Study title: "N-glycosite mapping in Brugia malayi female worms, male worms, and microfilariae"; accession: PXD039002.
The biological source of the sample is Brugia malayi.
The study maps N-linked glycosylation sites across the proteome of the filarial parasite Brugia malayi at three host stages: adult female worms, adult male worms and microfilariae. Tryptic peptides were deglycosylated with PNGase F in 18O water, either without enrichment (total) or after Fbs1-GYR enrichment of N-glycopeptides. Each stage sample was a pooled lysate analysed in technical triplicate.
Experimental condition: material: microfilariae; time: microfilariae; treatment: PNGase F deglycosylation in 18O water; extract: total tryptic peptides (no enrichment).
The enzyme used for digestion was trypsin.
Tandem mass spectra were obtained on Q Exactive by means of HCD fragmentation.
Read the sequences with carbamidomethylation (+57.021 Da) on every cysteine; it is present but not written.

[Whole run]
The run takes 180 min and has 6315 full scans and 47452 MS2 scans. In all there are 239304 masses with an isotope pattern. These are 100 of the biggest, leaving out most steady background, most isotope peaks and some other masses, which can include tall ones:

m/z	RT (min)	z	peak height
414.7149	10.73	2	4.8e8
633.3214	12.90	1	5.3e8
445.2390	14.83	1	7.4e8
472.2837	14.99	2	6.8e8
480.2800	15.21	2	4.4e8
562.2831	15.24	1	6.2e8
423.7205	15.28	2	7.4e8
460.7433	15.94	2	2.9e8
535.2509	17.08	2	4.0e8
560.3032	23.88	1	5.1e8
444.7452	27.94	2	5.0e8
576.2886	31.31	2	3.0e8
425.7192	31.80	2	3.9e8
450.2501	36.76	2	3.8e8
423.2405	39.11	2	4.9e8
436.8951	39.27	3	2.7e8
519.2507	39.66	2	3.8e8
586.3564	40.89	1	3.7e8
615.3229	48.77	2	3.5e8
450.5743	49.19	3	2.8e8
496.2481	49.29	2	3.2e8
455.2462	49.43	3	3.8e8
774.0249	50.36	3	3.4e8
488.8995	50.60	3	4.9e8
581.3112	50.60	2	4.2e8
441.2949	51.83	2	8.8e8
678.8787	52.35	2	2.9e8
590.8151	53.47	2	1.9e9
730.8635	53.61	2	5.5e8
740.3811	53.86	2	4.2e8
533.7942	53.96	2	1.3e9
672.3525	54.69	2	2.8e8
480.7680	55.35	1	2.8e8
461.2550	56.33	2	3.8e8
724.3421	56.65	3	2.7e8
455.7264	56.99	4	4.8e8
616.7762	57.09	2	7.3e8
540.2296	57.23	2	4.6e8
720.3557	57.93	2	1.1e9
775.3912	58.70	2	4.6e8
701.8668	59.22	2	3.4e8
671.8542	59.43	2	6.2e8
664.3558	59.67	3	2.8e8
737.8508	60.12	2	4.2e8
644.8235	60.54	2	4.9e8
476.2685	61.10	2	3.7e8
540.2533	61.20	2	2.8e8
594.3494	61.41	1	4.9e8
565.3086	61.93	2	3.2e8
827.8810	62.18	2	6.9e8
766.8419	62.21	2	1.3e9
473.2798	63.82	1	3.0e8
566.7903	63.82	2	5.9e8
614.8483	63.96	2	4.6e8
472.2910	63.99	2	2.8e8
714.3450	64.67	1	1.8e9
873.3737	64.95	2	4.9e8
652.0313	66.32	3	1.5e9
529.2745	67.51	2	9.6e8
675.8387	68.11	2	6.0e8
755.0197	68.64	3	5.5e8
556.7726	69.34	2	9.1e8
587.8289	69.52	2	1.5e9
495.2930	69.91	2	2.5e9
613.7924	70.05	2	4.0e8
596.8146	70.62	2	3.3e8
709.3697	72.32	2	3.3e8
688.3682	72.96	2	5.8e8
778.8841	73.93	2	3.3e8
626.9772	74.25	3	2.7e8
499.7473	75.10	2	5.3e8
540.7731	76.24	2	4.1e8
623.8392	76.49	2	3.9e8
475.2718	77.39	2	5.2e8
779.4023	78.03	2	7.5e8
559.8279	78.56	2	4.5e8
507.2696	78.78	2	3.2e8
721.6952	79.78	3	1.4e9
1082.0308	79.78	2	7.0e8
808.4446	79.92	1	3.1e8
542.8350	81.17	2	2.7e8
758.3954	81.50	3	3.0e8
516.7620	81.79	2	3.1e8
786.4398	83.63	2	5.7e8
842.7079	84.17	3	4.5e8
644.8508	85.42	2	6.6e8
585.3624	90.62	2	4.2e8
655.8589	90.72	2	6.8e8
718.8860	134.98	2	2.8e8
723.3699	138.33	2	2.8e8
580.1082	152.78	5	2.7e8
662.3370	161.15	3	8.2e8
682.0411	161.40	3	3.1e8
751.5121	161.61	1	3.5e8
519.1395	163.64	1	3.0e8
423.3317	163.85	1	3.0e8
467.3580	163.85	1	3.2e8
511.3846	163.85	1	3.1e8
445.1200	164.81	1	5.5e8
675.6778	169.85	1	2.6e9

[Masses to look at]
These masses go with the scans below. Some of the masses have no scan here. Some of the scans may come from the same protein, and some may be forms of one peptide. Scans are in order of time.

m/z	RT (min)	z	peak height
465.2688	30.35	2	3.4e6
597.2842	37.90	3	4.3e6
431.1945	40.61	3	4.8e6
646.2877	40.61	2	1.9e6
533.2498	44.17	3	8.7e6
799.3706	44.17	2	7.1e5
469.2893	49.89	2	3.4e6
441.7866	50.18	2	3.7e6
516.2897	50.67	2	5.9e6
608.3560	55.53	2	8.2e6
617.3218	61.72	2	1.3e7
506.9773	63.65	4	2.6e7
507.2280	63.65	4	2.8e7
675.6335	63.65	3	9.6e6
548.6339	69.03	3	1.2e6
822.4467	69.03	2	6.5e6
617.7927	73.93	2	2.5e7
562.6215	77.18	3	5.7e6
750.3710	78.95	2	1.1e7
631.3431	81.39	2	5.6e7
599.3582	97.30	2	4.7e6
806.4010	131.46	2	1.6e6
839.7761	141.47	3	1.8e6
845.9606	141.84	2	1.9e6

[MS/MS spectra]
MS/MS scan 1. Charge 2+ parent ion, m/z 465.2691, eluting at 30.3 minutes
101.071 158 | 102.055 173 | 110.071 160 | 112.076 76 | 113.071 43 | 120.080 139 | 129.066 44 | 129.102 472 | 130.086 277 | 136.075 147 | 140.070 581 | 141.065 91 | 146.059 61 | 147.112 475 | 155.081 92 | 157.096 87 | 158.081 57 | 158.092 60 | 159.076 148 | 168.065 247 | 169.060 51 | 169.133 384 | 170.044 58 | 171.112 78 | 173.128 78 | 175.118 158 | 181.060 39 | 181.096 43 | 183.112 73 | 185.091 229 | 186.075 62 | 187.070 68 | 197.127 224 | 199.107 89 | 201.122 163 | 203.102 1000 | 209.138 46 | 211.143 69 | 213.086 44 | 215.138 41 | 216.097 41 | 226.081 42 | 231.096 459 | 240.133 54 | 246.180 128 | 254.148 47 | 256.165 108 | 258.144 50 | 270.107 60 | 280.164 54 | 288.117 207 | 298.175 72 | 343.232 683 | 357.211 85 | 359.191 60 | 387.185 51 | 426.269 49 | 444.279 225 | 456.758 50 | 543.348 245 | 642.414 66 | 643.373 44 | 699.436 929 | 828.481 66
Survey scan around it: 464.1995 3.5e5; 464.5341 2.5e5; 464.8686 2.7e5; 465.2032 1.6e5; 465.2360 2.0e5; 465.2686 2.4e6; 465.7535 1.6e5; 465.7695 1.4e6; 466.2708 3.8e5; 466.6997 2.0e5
Possible peptides:
1) TEGVVTPVK	99%
Protein: BMA-TAG-196 (Bma-tag-196, A0A0J9XKB3)
Fragment ions: 147.112 -> y1 | 246.180 -> y2 | 343.232 -> y3 | 444.279 -> y4 | 543.348 -> y5 | 642.414 -> y6 | 699.436 -> y7 | 828.481 -> y8 | 231.096 -> b2 | 288.117 -> b3 | 387.185 -> b4 | 129.102 -> y1-H2O | 130.086 -> y1-NH3 | 426.269 -> y4-H2O | 213.086 -> b2-H2O | 270.107 -> b3-H2O | 203.102 -> a2 | 359.191 -> a4 | 456.758 -> precursor-NH3++ | 157.096 -> int(GV) | 159.076 -> int(EG-CO) | 169.060 -> int(EG-H2O) | 169.133 -> int(PV-CO) | 171.112 -> int(TP-CO) | 173.128 -> int(VT-CO) | 181.096 -> int(TP-H2O) | 183.112 -> int(VT-H2O) | 187.070 -> int(EG) | 197.127 -> int(PV) | 199.107 -> int(TP) | 201.122 -> int(VT) | 256.165 -> int(GVV) | 280.164 -> int(VTP-H2O) | 298.175 -> int(VTP) | 357.211 -> int(GVVT) | 102.055 -> immonium E

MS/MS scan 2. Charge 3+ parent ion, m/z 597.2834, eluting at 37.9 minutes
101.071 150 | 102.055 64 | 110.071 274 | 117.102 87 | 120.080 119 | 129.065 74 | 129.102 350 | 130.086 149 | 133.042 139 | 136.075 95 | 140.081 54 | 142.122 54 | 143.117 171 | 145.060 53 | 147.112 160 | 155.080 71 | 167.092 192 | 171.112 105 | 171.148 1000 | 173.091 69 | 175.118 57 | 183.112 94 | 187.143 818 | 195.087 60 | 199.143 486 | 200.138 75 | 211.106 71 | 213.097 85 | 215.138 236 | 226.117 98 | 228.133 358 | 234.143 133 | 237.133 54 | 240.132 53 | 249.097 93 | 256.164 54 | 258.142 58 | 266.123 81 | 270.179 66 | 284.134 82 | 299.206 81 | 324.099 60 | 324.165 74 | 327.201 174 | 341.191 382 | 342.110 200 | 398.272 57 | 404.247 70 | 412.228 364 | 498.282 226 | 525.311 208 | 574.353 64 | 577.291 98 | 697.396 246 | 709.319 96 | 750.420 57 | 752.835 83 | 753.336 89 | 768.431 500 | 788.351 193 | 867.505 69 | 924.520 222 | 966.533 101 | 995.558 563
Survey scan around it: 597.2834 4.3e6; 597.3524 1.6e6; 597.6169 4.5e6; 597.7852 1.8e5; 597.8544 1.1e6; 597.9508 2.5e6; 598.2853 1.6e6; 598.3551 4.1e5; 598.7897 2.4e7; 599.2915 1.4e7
Possible peptides:
1) TLASGGSCTDEHGIGISK	90%
Protein: D-lactate dehydrogenase (cytochrome) (Bm1_34710, A0A1P6BYY1)
Fragment ions: 147.112 -> y1 | 234.143 -> y2 | 404.247 -> y4 | 574.353 -> y6 | 709.319 -> y14++ | 752.835 -> y15++ | 788.351 -> y16++ | 215.138 -> b2 | 129.102 -> y1-H2O | 130.086 -> y1-NH3 | 187.143 -> a2 | 228.133 -> int(GIG) | 240.132 -> int(GIS-H2O) | 258.142 -> int(GIS) | 102.055 -> immonium E | 110.071 -> immonium H | 133.042 -> immonium C(cam) | 753.336 -> y15++ isotope

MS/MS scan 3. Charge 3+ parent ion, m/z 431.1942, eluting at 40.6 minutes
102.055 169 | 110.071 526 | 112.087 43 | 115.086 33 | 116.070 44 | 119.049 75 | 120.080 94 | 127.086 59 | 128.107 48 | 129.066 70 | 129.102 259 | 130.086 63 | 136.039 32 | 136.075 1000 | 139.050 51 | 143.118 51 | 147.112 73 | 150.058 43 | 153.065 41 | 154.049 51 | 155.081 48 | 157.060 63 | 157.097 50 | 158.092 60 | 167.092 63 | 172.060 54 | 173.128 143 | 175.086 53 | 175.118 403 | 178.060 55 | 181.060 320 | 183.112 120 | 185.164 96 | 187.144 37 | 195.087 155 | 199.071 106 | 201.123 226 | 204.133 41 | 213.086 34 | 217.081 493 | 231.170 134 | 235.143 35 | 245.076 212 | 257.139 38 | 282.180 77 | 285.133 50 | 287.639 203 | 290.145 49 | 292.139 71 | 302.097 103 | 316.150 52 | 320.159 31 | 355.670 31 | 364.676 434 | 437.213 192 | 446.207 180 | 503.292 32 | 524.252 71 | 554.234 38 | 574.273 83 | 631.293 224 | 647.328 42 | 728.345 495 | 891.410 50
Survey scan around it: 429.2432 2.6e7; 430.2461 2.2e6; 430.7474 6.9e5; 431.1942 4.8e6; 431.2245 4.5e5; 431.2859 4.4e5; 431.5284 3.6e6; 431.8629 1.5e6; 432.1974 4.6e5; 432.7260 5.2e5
Possible peptides:
1) DEGVYPGHFDR	99%
Protein: Bm9751 (Bm9751, A0A1I9G6X3)
Fragment ions: 175.118 -> y1 | 290.145 -> y2 | 437.213 -> y3 | 574.273 -> y4 | 287.639 -> y4++ | 631.293 -> y5 | 316.150 -> y5++ | 728.345 -> y6 | 364.676 -> y6++ | 891.410 -> y7 | 446.207 -> y7++ | 524.252 -> y9++ | 245.076 -> b2 | 302.097 -> b3 | 158.092 -> y1-NH3 | 355.670 -> y6-H2O++ | 217.081 -> a2 | 127.086 -> int(PG-CO) | 129.102 -> int(GV-CO) | 155.081 -> int(PG) | 157.097 -> int(GV) | 167.092 -> int(GH-CO) | 195.087 -> int(GH) | 257.139 -> int(HF-CO) | 285.133 -> int(HF) | 292.139 -> int(PGH) | 320.159 -> int(GVY) | 554.234 -> int(PGHFD) | 102.055 -> immonium E | 110.071 -> immonium H | 112.087 -> immonium R-NH3 | 120.080 -> immonium F | 136.075 -> immonium Y

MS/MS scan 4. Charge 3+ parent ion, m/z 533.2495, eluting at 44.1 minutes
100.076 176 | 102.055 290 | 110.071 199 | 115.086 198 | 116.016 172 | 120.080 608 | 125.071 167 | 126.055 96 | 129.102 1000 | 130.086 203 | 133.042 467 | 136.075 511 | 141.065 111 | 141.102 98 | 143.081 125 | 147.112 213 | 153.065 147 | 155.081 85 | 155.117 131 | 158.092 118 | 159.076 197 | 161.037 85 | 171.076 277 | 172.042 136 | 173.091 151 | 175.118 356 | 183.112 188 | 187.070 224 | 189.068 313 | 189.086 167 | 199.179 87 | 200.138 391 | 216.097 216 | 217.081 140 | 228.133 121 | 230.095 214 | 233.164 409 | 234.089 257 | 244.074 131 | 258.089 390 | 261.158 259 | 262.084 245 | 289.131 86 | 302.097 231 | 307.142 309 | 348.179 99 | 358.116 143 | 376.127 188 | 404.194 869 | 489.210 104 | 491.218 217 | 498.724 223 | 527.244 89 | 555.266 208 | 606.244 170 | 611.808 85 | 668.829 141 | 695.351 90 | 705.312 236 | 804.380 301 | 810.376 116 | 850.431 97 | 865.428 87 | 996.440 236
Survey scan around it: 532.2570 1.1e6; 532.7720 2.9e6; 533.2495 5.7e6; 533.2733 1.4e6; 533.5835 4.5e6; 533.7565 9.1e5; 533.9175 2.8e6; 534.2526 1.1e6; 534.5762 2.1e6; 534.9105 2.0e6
Possible peptides:
1) CTNLLGEDYKPCK	99%
Protein: Bm9751 (Bm9751, A0A1I9G6X3)
Fragment ions: 147.112 -> y1 | 307.142 -> y2 | 404.194 -> y3 | 695.351 -> y5 | 348.179 -> y5++ | 810.376 -> y6 | 996.440 -> y8 | 498.724 -> y8++ | 555.266 -> y9++ | 611.808 -> y10++ | 668.829 -> y11++ | 262.084 -> b2 | 376.127 -> b3 | 489.210 -> b4 | 129.102 -> y1-H2O | 130.086 -> y1-NH3 | 289.131 -> y2-H2O | 244.074 -> b2-H2O | 358.116 -> b3-H2O | 133.042 -> a1 | 234.089 -> a2 | 527.244 -> precursor-H2O+++ | 302.097 -> int(GED) | 102.055 -> immonium E | 136.075 -> immonium Y

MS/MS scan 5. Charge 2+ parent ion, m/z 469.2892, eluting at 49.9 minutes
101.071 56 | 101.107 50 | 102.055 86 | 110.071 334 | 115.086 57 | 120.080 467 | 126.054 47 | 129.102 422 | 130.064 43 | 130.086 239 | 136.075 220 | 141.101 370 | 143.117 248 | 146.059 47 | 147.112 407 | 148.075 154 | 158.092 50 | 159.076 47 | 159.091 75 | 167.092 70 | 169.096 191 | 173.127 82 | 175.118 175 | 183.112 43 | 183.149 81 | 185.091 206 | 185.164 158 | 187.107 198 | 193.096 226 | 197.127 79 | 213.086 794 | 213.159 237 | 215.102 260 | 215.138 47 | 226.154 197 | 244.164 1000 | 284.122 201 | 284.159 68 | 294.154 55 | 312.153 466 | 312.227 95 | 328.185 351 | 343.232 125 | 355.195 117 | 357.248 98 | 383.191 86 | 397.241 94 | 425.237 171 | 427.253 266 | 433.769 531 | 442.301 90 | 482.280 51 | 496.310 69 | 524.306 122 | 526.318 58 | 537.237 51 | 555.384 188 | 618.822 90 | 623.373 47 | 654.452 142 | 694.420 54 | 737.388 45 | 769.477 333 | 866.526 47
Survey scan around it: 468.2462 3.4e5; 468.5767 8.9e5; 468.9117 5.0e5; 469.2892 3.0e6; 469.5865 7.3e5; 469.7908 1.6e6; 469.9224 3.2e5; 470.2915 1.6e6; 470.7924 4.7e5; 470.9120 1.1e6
Possible peptides:
1) APDVIVVPK	99%
Protein: D-lactate dehydrogenase (cytochrome) (Bm1_34710, A0A1P6BYY1)
Fragment ions: 147.112 -> y1 | 244.164 -> y2 | 343.232 -> y3 | 442.301 -> y4 | 555.384 -> y5 | 654.452 -> y6 | 769.477 -> y7 | 866.526 -> y8 | 433.769 -> y8++ | 169.096 -> b2 | 284.122 -> b3 | 383.191 -> b4 | 129.102 -> y1-H2O | 130.086 -> y1-NH3 | 226.154 -> y2-H2O | 141.101 -> a2 | 355.195 -> a4 | 312.153 -> int(PDV) | 312.227 -> int(VIV) | 328.185 -> int(DVI) | 425.237 -> int(PDVI) | 427.253 -> int(DVIV) | 524.306 -> int(PDVIV) | 623.373 -> int(PDVIVV) | 101.107 -> immonium K

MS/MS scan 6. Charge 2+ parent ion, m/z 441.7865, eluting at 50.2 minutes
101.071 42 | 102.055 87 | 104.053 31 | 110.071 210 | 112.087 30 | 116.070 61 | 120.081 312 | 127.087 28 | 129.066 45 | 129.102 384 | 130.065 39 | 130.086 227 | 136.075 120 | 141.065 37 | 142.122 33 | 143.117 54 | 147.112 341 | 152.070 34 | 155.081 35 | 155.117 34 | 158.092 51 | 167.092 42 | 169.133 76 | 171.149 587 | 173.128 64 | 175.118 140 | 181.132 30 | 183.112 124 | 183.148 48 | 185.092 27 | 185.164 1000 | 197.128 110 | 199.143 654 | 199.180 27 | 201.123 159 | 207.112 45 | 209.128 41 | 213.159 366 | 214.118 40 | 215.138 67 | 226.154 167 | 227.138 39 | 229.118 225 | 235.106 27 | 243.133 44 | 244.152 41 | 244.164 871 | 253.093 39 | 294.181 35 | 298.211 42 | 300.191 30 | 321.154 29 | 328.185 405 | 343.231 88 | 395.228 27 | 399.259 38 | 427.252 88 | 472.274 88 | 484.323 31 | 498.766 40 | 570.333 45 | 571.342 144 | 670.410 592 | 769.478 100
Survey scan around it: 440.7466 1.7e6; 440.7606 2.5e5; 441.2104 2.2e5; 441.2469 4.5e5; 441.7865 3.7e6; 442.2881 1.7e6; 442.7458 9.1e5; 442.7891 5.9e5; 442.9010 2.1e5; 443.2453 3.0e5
Possible peptides:
1) IVVVEVPK	99%
Protein: Bm5135, isoform d (Bm5135, A0A1P6C4D6)
Fragment ions: 147.112 -> y1 | 244.164 -> y2 | 343.231 -> y3 | 472.274 -> y4 | 571.342 -> y5 | 670.410 -> y6 | 769.478 -> y7 | 213.159 -> b2 | 129.102 -> y1-H2O | 130.086 -> y1-NH3 | 226.154 -> y2-H2O | 227.138 -> y2-NH3 | 185.164 -> a2 | 169.133 -> int(VP-CO) | 171.149 -> int(VV-CO) | 197.128 -> int(VP) | 199.143 -> int(VV) | 201.123 -> int(VE-CO) | 229.118 -> int(VE) | 298.211 -> int(VVV) | 328.185 -> int(VVE) | 427.252 -> int(VVVE) | 102.055 -> immonium E

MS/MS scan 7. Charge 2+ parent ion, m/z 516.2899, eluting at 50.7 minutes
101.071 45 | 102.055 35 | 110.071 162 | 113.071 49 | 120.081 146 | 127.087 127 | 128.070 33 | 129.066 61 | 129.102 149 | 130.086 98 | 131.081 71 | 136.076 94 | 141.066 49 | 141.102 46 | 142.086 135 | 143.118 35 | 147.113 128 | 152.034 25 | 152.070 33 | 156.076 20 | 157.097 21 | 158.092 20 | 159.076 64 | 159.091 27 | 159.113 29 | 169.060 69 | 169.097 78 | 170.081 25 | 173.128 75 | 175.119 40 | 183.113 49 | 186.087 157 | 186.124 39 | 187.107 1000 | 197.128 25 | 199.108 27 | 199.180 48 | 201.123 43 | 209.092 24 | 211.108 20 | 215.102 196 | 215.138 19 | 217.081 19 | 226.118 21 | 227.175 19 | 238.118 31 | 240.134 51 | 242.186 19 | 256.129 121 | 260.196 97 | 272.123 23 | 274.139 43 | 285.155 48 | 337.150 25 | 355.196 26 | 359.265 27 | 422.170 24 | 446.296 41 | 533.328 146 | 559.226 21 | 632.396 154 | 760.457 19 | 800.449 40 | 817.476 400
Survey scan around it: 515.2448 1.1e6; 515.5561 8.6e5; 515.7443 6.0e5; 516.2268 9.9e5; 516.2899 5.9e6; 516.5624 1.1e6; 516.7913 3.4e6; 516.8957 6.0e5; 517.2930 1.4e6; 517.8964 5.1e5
Possible peptides:
1) DVGQVSSVLK	99%
Protein: D-lactate dehydrogenase (cytochrome) (Bm1_34710, A0A1P6BYY1)
Fragment ions: 147.113 -> y1 | 260.196 -> y2 | 359.265 -> y3 | 446.296 -> y4 | 533.328 -> y5 | 632.396 -> y6 | 760.457 -> y7 | 817.476 -> y8 | 215.102 -> b2 | 272.123 -> b3 | 129.102 -> y1-H2O | 130.086 -> y1-NH3 | 242.186 -> y2-H2O | 800.449 -> y8-NH3 | 187.107 -> a2 | 157.097 -> int(VG) | 158.092 -> int(GQ-CO) | 186.087 -> int(GQ) | 256.129 -> int(VSS-H2O) | 274.139 -> int(VSS) | 285.155 -> int(VGQ) | 101.071 -> immonium Q

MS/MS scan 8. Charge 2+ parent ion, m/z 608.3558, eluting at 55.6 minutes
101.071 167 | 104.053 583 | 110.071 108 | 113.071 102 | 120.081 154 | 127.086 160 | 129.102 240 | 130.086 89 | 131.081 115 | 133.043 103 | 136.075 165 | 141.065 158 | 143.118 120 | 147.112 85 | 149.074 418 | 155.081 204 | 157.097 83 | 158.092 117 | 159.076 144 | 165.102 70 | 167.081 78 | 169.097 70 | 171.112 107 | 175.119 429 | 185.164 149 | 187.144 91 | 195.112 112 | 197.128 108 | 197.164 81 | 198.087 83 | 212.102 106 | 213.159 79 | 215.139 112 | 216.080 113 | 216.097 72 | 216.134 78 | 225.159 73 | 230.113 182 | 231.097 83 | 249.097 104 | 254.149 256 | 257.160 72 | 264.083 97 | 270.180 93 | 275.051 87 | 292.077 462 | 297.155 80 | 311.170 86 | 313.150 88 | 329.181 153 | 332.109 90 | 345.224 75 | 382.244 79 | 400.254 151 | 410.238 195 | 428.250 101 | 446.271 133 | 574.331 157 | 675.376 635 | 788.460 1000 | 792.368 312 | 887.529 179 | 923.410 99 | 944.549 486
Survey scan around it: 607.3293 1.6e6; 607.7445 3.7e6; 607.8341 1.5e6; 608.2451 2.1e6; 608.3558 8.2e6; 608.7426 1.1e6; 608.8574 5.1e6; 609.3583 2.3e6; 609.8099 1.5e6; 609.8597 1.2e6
Possible peptides:
1) GTLGVITQTAVR	99%
Protein: D-lactate dehydrogenase (cytochrome) (Bm1_34710, A0A1P6BYY1)
Fragment ions: 175.119 -> y1 | 345.224 -> y3 | 446.271 -> y4 | 574.331 -> y5 | 675.376 -> y6 | 788.460 -> y7 | 887.529 -> y8 | 944.549 -> y9 | 159.076 -> b2 | 329.181 -> b4 | 428.250 -> b5 | 158.092 -> y1-NH3 | 257.160 -> y2-NH3 | 141.065 -> b2-H2O | 254.149 -> b3-H2O | 311.170 -> b4-H2O | 410.238 -> b5-H2O | 131.081 -> a2 | 400.254 -> a5 | 129.102 -> int(GV-CO) | 143.118 -> int(LG-CO) | 157.097 -> int(GV) | 171.112 -> int(LG) | 185.164 -> int(VI-CO) | 187.144 -> int(TL-CO) | 197.128 -> int(TL-H2O) | 212.102 -> int(TQ-H2O) | 213.159 -> int(VI) | 215.139 -> int(TL) | 230.113 -> int(TQ) | 270.180 -> int(LGV) | 101.071 -> immonium Q

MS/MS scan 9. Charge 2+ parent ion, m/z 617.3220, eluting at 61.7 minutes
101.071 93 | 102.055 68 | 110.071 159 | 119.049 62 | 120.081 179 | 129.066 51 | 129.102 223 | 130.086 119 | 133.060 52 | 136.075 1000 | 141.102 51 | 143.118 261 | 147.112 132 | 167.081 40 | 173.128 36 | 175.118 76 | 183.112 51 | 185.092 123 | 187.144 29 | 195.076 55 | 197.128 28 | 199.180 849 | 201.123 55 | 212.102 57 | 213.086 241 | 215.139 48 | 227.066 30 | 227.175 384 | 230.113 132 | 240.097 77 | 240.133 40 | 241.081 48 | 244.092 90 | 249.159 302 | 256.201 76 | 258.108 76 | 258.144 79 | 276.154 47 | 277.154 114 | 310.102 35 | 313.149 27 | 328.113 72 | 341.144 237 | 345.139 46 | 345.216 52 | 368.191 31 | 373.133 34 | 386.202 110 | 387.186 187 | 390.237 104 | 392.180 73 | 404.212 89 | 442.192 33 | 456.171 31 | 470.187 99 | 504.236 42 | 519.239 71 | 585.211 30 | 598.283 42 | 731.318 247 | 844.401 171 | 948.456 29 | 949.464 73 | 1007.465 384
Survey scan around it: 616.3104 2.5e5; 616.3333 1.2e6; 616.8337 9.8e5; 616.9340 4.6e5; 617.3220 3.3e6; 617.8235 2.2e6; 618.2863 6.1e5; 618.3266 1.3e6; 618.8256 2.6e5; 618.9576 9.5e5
Possible peptides:
1) LLYLDPDQEK	99%
Protein: Eukaryotic peptide chain release factor subunit 1 (bma-erfa-1, A0A0H5S7Z1)
Fragment ions: 147.112 -> y1 | 276.154 -> y2 | 404.212 -> y3 | 519.239 -> y4 | 731.318 -> y6 | 844.401 -> y7 | 1007.465 -> y8 | 504.236 -> y8++ | 227.175 -> b2 | 390.237 -> b3 | 129.102 -> y1-H2O | 130.086 -> y1-NH3 | 258.144 -> y2-H2O | 386.202 -> y3-H2O | 387.186 -> y3-NH3 | 598.283 -> y5-H2O | 199.180 -> a2 | 185.092 -> int(DP-CO) | 213.086 -> int(DP) | 230.113 -> int(QE-CO) | 240.097 -> int(QE-H2O) | 244.092 -> int(DQ) | 249.159 -> int(LY-CO) | 258.108 -> int(QE) | 277.154 -> int(LY) | 328.113 -> int(DPD) | 341.144 -> int(PDQ) | 373.133 -> int(DQE) | 392.180 -> int(YLD) | 456.171 -> int(DPDQ) | 470.187 -> int(PDQE) | 101.071 -> immonium Q | 102.055 -> immonium E | 136.075 -> immonium Y

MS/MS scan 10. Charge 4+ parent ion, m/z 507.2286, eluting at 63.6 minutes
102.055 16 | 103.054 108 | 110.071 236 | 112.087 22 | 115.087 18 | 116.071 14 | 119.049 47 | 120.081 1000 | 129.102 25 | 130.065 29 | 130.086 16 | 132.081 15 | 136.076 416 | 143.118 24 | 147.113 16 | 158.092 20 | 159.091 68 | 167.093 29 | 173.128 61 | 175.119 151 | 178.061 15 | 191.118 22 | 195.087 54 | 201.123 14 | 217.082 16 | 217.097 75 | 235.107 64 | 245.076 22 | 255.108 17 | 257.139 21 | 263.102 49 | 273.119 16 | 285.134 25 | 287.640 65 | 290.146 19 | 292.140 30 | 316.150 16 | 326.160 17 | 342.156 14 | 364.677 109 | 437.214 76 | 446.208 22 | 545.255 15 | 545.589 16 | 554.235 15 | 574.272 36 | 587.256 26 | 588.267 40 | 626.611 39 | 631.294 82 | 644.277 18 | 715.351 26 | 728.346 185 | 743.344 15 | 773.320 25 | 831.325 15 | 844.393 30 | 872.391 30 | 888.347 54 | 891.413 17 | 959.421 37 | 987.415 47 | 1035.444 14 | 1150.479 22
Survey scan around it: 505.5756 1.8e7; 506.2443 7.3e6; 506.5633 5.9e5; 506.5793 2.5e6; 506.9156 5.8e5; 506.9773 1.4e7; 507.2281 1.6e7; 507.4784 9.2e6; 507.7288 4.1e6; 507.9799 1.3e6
Possible peptides:
1) FDEWRDEGVYPGHFDR as its M+1 isotope	99%
Protein: Bm9751 (Bm9751, A0A1I9G6X3)
Fragment ions: 175.119 -> y1 | 290.146 -> y2 | 437.214 -> y3 | 574.272 -> y4 | 287.640 -> y4++ | 631.294 -> y5 | 316.150 -> y5++ | 728.346 -> y6 | 364.677 -> y6++ | 891.413 -> y7 | 446.208 -> y7++ | 545.255 -> y13+++ | 588.267 -> y14+++ | 626.611 -> y15+++ | 263.102 -> b2 | 158.092 -> y1-NH3 | 273.119 -> y2-NH3 | 235.107 -> a2 | 167.093 -> int(GH-CO) | 195.087 -> int(GH) | 217.082 -> int(DE-CO) | 245.076 -> int(DE) | 257.139 -> int(HF-CO) | 285.134 -> int(HF) | 292.140 -> int(PGH) | 342.156 -> int(GHF) | 554.235 -> int(PGHFD) | 587.256 -> int(DEWR) | 102.055 -> immonium E | 110.071 -> immonium H | 112.087 -> immonium R-NH3 | 120.081 -> immonium F | 136.076 -> immonium Y | 159.091 -> immonium W | 545.589 -> y13+++ isotope

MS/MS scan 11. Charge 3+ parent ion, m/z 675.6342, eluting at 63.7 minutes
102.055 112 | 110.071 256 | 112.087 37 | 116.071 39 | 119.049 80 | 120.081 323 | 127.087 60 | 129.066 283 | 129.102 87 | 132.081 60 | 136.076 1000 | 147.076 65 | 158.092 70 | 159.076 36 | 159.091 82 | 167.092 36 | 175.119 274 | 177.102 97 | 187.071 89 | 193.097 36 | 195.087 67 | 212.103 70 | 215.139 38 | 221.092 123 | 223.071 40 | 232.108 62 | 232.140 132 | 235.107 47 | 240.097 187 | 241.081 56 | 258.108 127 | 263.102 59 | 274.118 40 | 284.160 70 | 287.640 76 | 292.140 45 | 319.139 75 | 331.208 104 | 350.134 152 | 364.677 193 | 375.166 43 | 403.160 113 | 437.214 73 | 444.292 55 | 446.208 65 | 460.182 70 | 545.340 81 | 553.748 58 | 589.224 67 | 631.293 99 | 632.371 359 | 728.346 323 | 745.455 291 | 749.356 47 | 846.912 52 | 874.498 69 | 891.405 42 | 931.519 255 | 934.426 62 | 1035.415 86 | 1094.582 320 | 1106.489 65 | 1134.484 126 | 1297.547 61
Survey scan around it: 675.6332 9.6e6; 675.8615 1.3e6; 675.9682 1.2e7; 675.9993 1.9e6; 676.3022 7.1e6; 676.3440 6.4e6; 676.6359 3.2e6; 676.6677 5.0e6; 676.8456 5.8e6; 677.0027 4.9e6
Relative to scan 3, the neutral mass is about 733.32 Da heavier. Shared peaks include scan 3's y1, y3, y4++, y5, y6, y6++, y7 and y7++. Moved by the same mass: that scan's b3 to 1035.415 (b8 here).
Possible peptides:
1) FDEWRDEGVYPGHFDR	99%
Protein: Bm9751 (Bm9751, A0A1I9G6X3)
Fragment ions: 175.119 -> y1 | 437.214 -> y3 | 287.640 -> y4++ | 631.293 -> y5 | 728.346 -> y6 | 364.677 -> y6++ | 891.405 -> y7 | 446.208 -> y7++ | 263.102 -> b2 | 1035.415 -> b8 | 1134.484 -> b9 | 1297.547 -> b10 | 158.092 -> y1-NH3 | 235.107 -> a2 | 1106.489 -> a9 | 159.076 -> int(EG-CO) | 167.092 -> int(GH-CO) | 187.071 -> int(EG) | 195.087 -> int(GH) | 292.140 -> int(PGH) | 102.055 -> immonium E | 110.071 -> immonium H | 112.087 -> immonium R-NH3 | 120.081 -> immonium F | 136.076 -> immonium Y | 159.091 -> immonium W
Probably mixed in: EQYGEISTIVGR (2+, m/z 676.34): 232.140 -> y2 | 258.108 -> b2 | 331.208 -> y3 | 444.292 -> y4 | 545.340 -> y5 | 632.371 -> y6 | 745.455 -> y7 | 874.498 -> y8 | 931.519 -> y9 | 1094.582 -> y10

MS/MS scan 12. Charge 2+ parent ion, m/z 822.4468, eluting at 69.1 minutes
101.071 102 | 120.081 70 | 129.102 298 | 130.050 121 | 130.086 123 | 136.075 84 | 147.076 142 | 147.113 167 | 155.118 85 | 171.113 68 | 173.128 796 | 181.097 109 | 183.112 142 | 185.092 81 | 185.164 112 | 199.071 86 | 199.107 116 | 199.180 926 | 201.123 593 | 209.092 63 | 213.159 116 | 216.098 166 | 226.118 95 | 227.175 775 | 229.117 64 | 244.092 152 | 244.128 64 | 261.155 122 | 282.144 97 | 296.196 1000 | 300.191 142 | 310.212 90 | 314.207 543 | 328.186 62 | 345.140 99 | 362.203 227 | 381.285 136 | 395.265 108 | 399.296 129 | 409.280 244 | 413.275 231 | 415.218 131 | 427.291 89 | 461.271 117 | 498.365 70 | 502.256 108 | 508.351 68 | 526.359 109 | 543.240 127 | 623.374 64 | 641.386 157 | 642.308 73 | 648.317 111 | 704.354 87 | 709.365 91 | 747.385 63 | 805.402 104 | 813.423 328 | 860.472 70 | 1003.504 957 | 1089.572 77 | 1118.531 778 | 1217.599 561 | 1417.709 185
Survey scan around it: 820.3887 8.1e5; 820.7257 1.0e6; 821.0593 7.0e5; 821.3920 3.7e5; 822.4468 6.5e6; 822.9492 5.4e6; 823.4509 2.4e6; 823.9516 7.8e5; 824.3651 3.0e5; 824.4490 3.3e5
Possible peptides:
1) ILSIVDPTTNEVTNK	99%
Protein: Bm5135, isoform d (Bm5135, A0A1P6C4D6)
Fragment ions: 147.113 -> y1 | 261.155 -> y2 | 362.203 -> y3 | 461.271 -> y4 | 704.354 -> y6 | 805.402 -> y7 | 1003.504 -> y9 | 502.256 -> y9++ | 1118.531 -> y10 | 1217.599 -> y11 | 1417.709 -> y13 | 709.365 -> y13++ | 227.175 -> b2 | 314.207 -> b3 | 427.291 -> b4 | 526.359 -> b5 | 641.386 -> b6 | 129.102 -> y1-H2O | 130.086 -> y1-NH3 | 244.128 -> y2-NH3 | 296.196 -> b3-H2O | 409.280 -> b4-H2O | 508.351 -> b5-H2O | 623.374 -> b6-H2O | 199.180 -> a2 | 399.296 -> a4 | 498.365 -> a5 | 171.113 -> int(PT-CO) | 173.128 -> int(LS-CO) | 181.097 -> int(PT-H2O) | 183.112 -> int(LS-H2O) | 185.164 -> int(IV-CO) | 199.107 -> int(PT) | 201.123 -> int(LS) | 213.159 -> int(IV) | 216.098 -> int(TN) | 229.117 -> int(EV) | 244.092 -> int(NE) | 300.191 -> int(SIV) | 328.186 -> int(IVD) | 345.140 -> int(TNE) | 413.275 -> int(LSIV) | 415.218 -> int(SIVD) | 543.240 -> int(PTTNE) | 642.308 -> int(PTTNEV)

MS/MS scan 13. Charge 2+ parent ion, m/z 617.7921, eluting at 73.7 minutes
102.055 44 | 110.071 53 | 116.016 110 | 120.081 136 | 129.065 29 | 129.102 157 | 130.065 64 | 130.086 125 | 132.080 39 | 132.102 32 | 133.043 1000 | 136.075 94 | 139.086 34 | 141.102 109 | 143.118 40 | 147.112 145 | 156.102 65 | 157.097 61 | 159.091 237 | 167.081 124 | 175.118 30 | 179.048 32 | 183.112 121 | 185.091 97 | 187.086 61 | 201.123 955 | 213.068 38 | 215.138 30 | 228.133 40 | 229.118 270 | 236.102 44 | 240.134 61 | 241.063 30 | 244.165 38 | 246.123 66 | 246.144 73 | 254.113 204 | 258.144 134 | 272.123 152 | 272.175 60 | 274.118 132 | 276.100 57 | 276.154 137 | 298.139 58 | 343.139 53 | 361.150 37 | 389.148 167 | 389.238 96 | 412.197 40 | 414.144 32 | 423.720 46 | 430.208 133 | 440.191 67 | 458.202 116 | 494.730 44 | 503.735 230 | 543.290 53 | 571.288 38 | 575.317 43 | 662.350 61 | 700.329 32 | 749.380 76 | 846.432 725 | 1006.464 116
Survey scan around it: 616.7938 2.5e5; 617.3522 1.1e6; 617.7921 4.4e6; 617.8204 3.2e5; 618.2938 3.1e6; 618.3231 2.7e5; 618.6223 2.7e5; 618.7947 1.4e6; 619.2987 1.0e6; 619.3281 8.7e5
Possible peptides:
1) DLCPSSWIEK	99%
Protein: Bm9751 (Bm9751, A0A1I9G6X3)
Fragment ions: 147.112 -> y1 | 276.154 -> y2 | 389.238 -> y3 | 575.317 -> y4 | 662.350 -> y5 | 749.380 -> y6 | 846.432 -> y7 | 423.720 -> y7++ | 1006.464 -> y8 | 503.735 -> y8++ | 229.118 -> b2 | 389.148 -> b3 | 129.102 -> y1-H2O | 130.086 -> y1-NH3 | 258.144 -> y2-H2O | 494.730 -> y8-H2O++ | 201.123 -> a2 | 361.150 -> a3 | 157.097 -> int(PS-CO) | 167.081 -> int(PS-H2O) | 185.091 -> int(PS) | 246.123 -> int(SW-CO) | 254.113 -> int(PSS-H2O) | 272.123 -> int(PSS) | 274.118 -> int(SW) | 458.202 -> int(LCPS) | 571.288 -> int(PSSWI) | 700.329 -> int(PSSWIE) | 102.055 -> immonium E | 133.043 -> immonium C(cam) | 159.091 -> immonium W

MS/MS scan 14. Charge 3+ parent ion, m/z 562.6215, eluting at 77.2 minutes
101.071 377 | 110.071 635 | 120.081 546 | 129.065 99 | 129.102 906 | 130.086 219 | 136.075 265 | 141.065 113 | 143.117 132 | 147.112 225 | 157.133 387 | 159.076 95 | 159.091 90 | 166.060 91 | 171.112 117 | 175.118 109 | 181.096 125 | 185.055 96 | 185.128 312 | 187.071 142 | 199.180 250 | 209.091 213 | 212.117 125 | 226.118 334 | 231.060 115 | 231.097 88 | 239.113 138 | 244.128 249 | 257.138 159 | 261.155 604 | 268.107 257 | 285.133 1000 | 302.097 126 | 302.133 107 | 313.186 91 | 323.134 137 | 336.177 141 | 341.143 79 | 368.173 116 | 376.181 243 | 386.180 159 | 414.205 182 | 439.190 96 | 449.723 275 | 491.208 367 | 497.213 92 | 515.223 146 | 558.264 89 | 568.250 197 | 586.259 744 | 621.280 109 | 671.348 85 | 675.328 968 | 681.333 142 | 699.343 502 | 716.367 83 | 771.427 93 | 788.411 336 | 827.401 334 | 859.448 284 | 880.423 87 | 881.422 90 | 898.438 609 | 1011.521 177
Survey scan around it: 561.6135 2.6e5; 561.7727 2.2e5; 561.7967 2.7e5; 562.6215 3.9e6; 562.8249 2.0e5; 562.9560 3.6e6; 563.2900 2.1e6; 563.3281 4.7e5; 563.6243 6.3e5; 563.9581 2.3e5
Possible peptides:
1) FHTEALQALLADDNK	99%
Protein: Eukaryotic peptide chain release factor subunit 1 (bma-erfa-1, A0A0H5S7Z1)
Fragment ions: 147.112 -> y1 | 261.155 -> y2 | 376.181 -> y3 | 491.208 -> y4 | 675.328 -> y6 | 788.411 -> y7 | 859.448 -> y8 | 285.133 -> b2 | 386.180 -> b3 | 515.223 -> b4 | 586.259 -> b5 | 699.343 -> b6 | 827.401 -> b7 | 414.205 -> b7++ | 898.438 -> b8 | 449.723 -> b8++ | 1011.521 -> b9 | 129.102 -> y1-H2O | 130.086 -> y1-NH3 | 244.128 -> y2-NH3 | 368.173 -> b3-H2O | 497.213 -> b4-H2O | 568.250 -> b5-H2O | 681.333 -> b6-H2O | 880.423 -> b8-H2O | 257.138 -> a2 | 558.264 -> a5 | 671.348 -> a6 | 157.133 -> int(AL-CO) | 159.076 -> int(AD-CO) | 185.128 -> int(AL) | 187.071 -> int(AD) | 231.060 -> int(DD) | 231.097 -> int(TE) | 239.113 -> int(HT) | 302.097 -> int(ADD) | 302.133 -> int(TEA) | 313.186 -> int(ALQ) | 439.190 -> int(HTEA) | 101.071 -> immonium Q | 110.071 -> immonium H | 120.081 -> immonium F | 881.422 -> b8-H2O isotope

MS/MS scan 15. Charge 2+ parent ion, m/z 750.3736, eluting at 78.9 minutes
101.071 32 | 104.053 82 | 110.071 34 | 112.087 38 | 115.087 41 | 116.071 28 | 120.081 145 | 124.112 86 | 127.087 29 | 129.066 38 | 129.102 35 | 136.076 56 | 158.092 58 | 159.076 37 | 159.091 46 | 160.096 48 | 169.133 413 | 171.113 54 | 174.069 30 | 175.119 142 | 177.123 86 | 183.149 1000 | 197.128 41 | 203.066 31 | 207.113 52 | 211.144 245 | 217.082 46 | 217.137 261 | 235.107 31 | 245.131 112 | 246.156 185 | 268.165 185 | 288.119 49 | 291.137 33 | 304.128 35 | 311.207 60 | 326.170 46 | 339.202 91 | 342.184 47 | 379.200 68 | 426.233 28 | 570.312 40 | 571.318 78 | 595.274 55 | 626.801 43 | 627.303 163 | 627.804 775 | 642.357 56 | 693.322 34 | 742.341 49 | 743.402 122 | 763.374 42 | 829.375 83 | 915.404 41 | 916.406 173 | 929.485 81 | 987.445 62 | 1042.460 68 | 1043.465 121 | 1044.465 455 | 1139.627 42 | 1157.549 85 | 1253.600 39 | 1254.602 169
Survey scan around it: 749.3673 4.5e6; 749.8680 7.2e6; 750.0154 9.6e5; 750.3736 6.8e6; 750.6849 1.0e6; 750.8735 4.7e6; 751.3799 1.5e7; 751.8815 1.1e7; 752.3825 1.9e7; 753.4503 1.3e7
Possible peptides:
1) ASDSPLWTAPLDAR	90%
Protein: Bm9751 (Bm9751, A0A1I9G6X3)
Fragment ions: 175.119 -> y1 | 246.156 -> y2 | 571.318 -> y5 | 642.357 -> y6 | 743.402 -> y7 | 929.485 -> y8 | 1139.627 -> y10 | 570.312 -> y10++ | 159.076 -> b2 | 1254.602 -> b12 | 158.092 -> y1-NH3 | 112.087 -> immonium R-NH3 | 159.091 -> immonium W

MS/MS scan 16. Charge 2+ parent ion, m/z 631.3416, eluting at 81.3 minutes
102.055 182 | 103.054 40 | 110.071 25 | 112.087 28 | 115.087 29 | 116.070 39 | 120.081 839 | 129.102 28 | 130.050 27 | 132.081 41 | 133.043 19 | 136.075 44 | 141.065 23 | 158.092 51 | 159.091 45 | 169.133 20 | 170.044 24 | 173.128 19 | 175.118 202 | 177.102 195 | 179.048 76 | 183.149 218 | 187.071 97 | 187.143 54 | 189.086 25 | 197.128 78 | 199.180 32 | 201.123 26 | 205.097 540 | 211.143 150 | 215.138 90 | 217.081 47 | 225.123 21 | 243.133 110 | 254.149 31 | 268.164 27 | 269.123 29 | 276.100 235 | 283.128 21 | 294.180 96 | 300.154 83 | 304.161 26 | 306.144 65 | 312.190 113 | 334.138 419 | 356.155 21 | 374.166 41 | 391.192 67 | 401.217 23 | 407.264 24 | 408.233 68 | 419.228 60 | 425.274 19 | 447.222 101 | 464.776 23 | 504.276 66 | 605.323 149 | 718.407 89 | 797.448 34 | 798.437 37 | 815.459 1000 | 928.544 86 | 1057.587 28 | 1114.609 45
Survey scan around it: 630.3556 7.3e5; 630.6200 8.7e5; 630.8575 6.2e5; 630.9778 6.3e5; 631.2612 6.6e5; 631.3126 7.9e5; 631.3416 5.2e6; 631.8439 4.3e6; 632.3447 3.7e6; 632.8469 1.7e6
Possible peptides:
1) FGELPLTLSER	99%
Protein: Bm9751 (Bm9751, A0A1I9G6X3)
Fragment ions: 175.118 -> y1 | 304.161 -> y2 | 391.192 -> y3 | 504.276 -> y4 | 605.323 -> y5 | 718.407 -> y6 | 815.459 -> y7 | 408.233 -> y7++ | 928.544 -> y8 | 464.776 -> y8++ | 1057.587 -> y9 | 1114.609 -> y10 | 205.097 -> b2 | 334.138 -> b3 | 447.222 -> b4 | 158.092 -> y1-NH3 | 374.166 -> y3-NH3 | 797.448 -> y7-H2O | 798.437 -> y7-NH3 | 177.102 -> a2 | 306.144 -> a3 | 419.228 -> a4 | 173.128 -> int(LS-CO) | 183.149 -> int(LP-CO) | 187.071 -> int(GE) | 187.143 -> int(LT-CO) | 189.086 -> int(SE-CO) | 197.128 -> int(LT-H2O) | 201.123 -> int(LS) | 211.143 -> int(LP) | 215.138 -> int(LT) | 217.081 -> int(SE) | 225.123 -> int(EL-H2O) | 243.133 -> int(EL) | 294.180 -> int(PLT-H2O) | 300.154 -> int(GEL) | 312.190 -> int(PLT) | 425.274 -> int(LPLT) | 102.055 -> immonium E | 112.087 -> immonium R-NH3 | 120.081 -> immonium F

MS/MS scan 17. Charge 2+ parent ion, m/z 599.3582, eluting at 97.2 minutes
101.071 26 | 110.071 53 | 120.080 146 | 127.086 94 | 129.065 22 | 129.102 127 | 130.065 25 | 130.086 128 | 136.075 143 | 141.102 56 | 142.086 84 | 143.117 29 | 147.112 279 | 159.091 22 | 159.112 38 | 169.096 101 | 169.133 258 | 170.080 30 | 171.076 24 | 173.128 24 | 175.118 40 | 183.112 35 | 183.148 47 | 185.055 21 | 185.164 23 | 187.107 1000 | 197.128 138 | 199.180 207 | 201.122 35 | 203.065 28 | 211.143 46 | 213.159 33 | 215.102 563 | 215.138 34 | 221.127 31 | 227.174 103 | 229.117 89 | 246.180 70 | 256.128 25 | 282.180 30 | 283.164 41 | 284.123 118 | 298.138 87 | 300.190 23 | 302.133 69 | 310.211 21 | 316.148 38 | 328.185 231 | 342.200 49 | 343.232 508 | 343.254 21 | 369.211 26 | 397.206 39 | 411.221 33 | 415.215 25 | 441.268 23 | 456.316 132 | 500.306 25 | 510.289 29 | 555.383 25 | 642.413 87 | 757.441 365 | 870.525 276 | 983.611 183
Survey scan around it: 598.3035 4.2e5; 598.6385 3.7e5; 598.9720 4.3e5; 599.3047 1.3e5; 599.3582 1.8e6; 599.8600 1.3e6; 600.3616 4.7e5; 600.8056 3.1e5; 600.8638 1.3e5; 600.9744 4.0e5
Possible peptides:
1) DVLLDSVLPVK	99%
Protein: Bm5135, isoform d (Bm5135, A0A1P6C4D6)
Fragment ions: 147.112 -> y1 | 246.180 -> y2 | 343.232 -> y3 | 456.316 -> y4 | 555.383 -> y5 | 642.413 -> y6 | 757.441 -> y7 | 870.525 -> y8 | 983.611 -> y9 | 215.102 -> b2 | 328.185 -> b3 | 441.268 -> b4 | 129.102 -> y1-H2O | 130.086 -> y1-NH3 | 187.107 -> a2 | 300.190 -> a3 | 169.133 -> int(PV-CO) | 183.148 -> int(LP-CO) | 185.055 -> int(DS-H2O) | 185.164 -> int(VL-CO) | 197.128 -> int(PV) | 199.180 -> int(LL-CO) | 201.122 -> int(LD-CO) | 203.065 -> int(DS) | 211.143 -> int(LP) | 213.159 -> int(VL) | 227.174 -> int(LL) | 229.117 -> int(LD) | 284.123 -> int(DSV-H2O) | 298.138 -> int(LDS-H2O) | 302.133 -> int(DSV) | 310.211 -> int(VLP) | 316.148 -> int(LDS) | 342.200 -> int(LLD) | 415.215 -> int(LDSV)

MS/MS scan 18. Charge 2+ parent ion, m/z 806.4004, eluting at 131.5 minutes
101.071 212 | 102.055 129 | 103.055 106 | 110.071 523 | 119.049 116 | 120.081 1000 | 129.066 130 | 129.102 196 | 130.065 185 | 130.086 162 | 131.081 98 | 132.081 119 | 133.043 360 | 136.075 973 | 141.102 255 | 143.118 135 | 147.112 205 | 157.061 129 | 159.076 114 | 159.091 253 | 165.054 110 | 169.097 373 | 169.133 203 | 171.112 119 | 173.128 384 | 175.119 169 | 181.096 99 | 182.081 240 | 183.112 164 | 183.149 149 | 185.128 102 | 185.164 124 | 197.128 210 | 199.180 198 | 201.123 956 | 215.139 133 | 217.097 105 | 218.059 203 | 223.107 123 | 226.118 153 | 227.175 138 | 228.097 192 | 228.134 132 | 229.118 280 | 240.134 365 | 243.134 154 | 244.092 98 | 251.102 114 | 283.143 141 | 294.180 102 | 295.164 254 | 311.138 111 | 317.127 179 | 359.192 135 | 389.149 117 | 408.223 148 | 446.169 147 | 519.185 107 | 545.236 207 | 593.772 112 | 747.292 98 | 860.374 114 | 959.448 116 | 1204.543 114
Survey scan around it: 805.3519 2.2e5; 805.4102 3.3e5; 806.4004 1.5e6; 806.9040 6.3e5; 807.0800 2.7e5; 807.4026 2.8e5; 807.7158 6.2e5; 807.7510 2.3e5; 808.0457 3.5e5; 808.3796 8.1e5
Possible peptides:
1) DICGVSDLVSSAIIY	99%
Protein: BMA-TAG-196 (Bma-tag-196, A0A0J9XKB3)
Fragment ions: 182.081 -> y1 | 295.164 -> y2 | 229.118 -> b2 | 389.149 -> b3 | 446.169 -> b4 | 545.236 -> b5 | 747.292 -> b7 | 860.374 -> b8 | 959.448 -> b9 | 1204.543 -> b12 | 201.123 -> a2 | 317.127 -> int(CGV) | 359.192 -> int(SSAI) | 133.043 -> immonium C(cam) | 136.075 -> immonium Y

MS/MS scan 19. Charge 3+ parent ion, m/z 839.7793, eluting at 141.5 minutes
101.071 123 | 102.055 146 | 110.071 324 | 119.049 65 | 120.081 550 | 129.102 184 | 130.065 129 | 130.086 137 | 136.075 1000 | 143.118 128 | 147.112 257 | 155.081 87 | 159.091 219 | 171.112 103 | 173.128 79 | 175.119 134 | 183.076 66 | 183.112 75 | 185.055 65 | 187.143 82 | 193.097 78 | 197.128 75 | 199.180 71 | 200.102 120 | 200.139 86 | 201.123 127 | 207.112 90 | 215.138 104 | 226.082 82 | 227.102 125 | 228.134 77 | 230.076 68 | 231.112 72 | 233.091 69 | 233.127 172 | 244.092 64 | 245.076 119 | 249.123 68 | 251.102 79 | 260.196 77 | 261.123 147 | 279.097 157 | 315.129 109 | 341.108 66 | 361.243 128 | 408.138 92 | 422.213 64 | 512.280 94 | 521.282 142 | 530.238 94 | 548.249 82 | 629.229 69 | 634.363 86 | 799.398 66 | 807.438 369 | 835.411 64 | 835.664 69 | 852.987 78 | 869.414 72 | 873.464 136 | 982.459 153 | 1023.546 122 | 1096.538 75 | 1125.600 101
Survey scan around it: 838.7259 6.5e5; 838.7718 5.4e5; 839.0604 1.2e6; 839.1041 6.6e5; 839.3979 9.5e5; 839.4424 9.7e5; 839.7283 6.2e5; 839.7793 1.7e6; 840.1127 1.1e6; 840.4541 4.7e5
Possible peptides:
1) INHGVLITGYGIEDNLPYWTIK as its M+1 isotope	90%
Protein: BMA-TAG-196 (Bma-tag-196, A0A0J9XKB3)
Fragment ions: 147.112 -> y1 | 260.196 -> y2 | 361.243 -> y3 | 807.438 -> y6 | 228.134 -> b2 | 422.213 -> b4 | 521.282 -> b5 | 634.363 -> b6 | 1125.600 -> b11 | 129.102 -> y1-H2O | 130.086 -> y1-NH3 | 200.139 -> a2 | 548.249 -> int(PYWT) | 102.055 -> immonium E | 110.071 -> immonium H | 136.075 -> immonium Y | 159.091 -> immonium W

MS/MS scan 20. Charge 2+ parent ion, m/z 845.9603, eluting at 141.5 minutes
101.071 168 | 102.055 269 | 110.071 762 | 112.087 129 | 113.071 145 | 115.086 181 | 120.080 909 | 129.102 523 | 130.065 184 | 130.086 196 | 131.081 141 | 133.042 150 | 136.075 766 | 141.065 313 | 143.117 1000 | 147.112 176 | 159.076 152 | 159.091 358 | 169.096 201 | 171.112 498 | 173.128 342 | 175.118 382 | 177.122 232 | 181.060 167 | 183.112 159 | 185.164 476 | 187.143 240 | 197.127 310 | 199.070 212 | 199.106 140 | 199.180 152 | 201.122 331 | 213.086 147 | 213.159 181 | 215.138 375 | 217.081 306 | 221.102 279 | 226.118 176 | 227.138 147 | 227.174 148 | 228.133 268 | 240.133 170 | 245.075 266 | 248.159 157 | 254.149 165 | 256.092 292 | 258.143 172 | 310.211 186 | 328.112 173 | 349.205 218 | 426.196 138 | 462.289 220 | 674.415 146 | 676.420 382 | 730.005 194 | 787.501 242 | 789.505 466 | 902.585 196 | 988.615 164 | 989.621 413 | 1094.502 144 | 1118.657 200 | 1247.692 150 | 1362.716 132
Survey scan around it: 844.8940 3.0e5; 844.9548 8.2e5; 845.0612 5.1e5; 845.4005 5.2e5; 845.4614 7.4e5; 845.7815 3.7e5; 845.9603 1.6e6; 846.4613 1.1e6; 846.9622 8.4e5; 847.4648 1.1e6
Possible peptides: no peptide assigned

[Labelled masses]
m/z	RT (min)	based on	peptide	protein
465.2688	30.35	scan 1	TEGVVTPVK	Bma-tag-196
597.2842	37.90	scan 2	TLASGGSCTDEHGIGISK	D-lactate dehydrogenase (cytochrome) (A0A1P6BYY1)
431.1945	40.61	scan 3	DEGVYPGHFDR	Bm9751 (A0A1I9G6X3)
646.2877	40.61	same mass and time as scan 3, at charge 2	DEGVYPGHFDR	Bm9751 (A0A1I9G6X3)
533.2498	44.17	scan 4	CTNLLGEDYKPCK	Bm9751 (A0A1I9G6X3)
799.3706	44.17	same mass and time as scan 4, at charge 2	CTNLLGEDYKPCK	Bm9751 (A0A1I9G6X3)
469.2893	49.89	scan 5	APDVIVVPK	D-lactate dehydrogenase (cytochrome) (A0A1P6BYY1)
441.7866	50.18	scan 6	IVVVEVPK	Bm5135, isoform d (A0A1P6C4D6)
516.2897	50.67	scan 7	DVGQVSSVLK	D-lactate dehydrogenase (cytochrome) (A0A1P6BYY1)
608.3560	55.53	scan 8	GTLGVITQTAVR	D-lactate dehydrogenase (cytochrome) (A0A1P6BYY1)
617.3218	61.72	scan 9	LLYLDPDQEK	bma-erfa-1
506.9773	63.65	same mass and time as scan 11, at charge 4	FDEWRDEGVYPGHFDR	Bm9751 (A0A1I9G6X3)
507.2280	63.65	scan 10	FDEWRDEGVYPGHFDR as its M+1 isotope	Bm9751 (A0A1I9G6X3)
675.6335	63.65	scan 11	FDEWRDEGVYPGHFDR	Bm9751 (A0A1I9G6X3)
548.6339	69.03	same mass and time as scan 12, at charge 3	ILSIVDPTTNEVTNK	Bm5135, isoform d (A0A1P6C4D6)
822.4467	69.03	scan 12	ILSIVDPTTNEVTNK	Bm5135, isoform d (A0A1P6C4D6)
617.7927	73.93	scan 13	DLCPSSWIEK	Bm9751 (A0A1I9G6X3)
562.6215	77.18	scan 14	FHTEALQALLADDNK	bma-erfa-1
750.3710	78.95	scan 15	ASDSPLWTAPLDAR	Bm9751 (A0A1I9G6X3)
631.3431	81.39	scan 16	FGELPLTLSER	Bm9751 (A0A1I9G6X3)
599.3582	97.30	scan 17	DVLLDSVLPVK	Bm5135, isoform d (A0A1P6C4D6)
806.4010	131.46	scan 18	DICGVSDLVSSAIIY	Bma-tag-196
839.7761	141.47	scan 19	INHGVLITGYGIEDNLPYWTIK as its M+1 isotope	Bma-tag-196
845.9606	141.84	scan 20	no label	-

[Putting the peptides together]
- Scans 1, 18 and 19: 3 peptides of BMA-TAG-196 (Bma-tag-196, A0A0J9XKB3). These scans cover residues 262-270, 412-433 and 453-467 of its 467 residues.
- Scans 2, 5, 7 and 8: 4 peptides of D-lactate dehydrogenase (cytochrome) (Bm1_34710, A0A1P6BYY1). These scans cover residues 49-67, 211-222 and 417-434 of its 472 residues.
- Scans 3, 4, 10, 11, 13, 15 and 16: 6 peptides of Bm9751 (Bm9751, A0A1I9G6X3). These scans cover residues 20-30, 61-74, 94-106 and 114-139 of its 139 residues.
- Scans 6, 12 and 17: 3 peptides of Bm5135, isoform d (Bm5135, A0A1P6C4D6). These scans cover residues 277-291, 422-429 and 602-612 of its 1415 residues.
- Scans 9 and 14: 2 peptides of Eukaryotic peptide chain release factor subunit 1 (bma-erfa-1, A0A0H5S7Z1). These scans cover residues 135-149 and 347-356 of its 440 residues.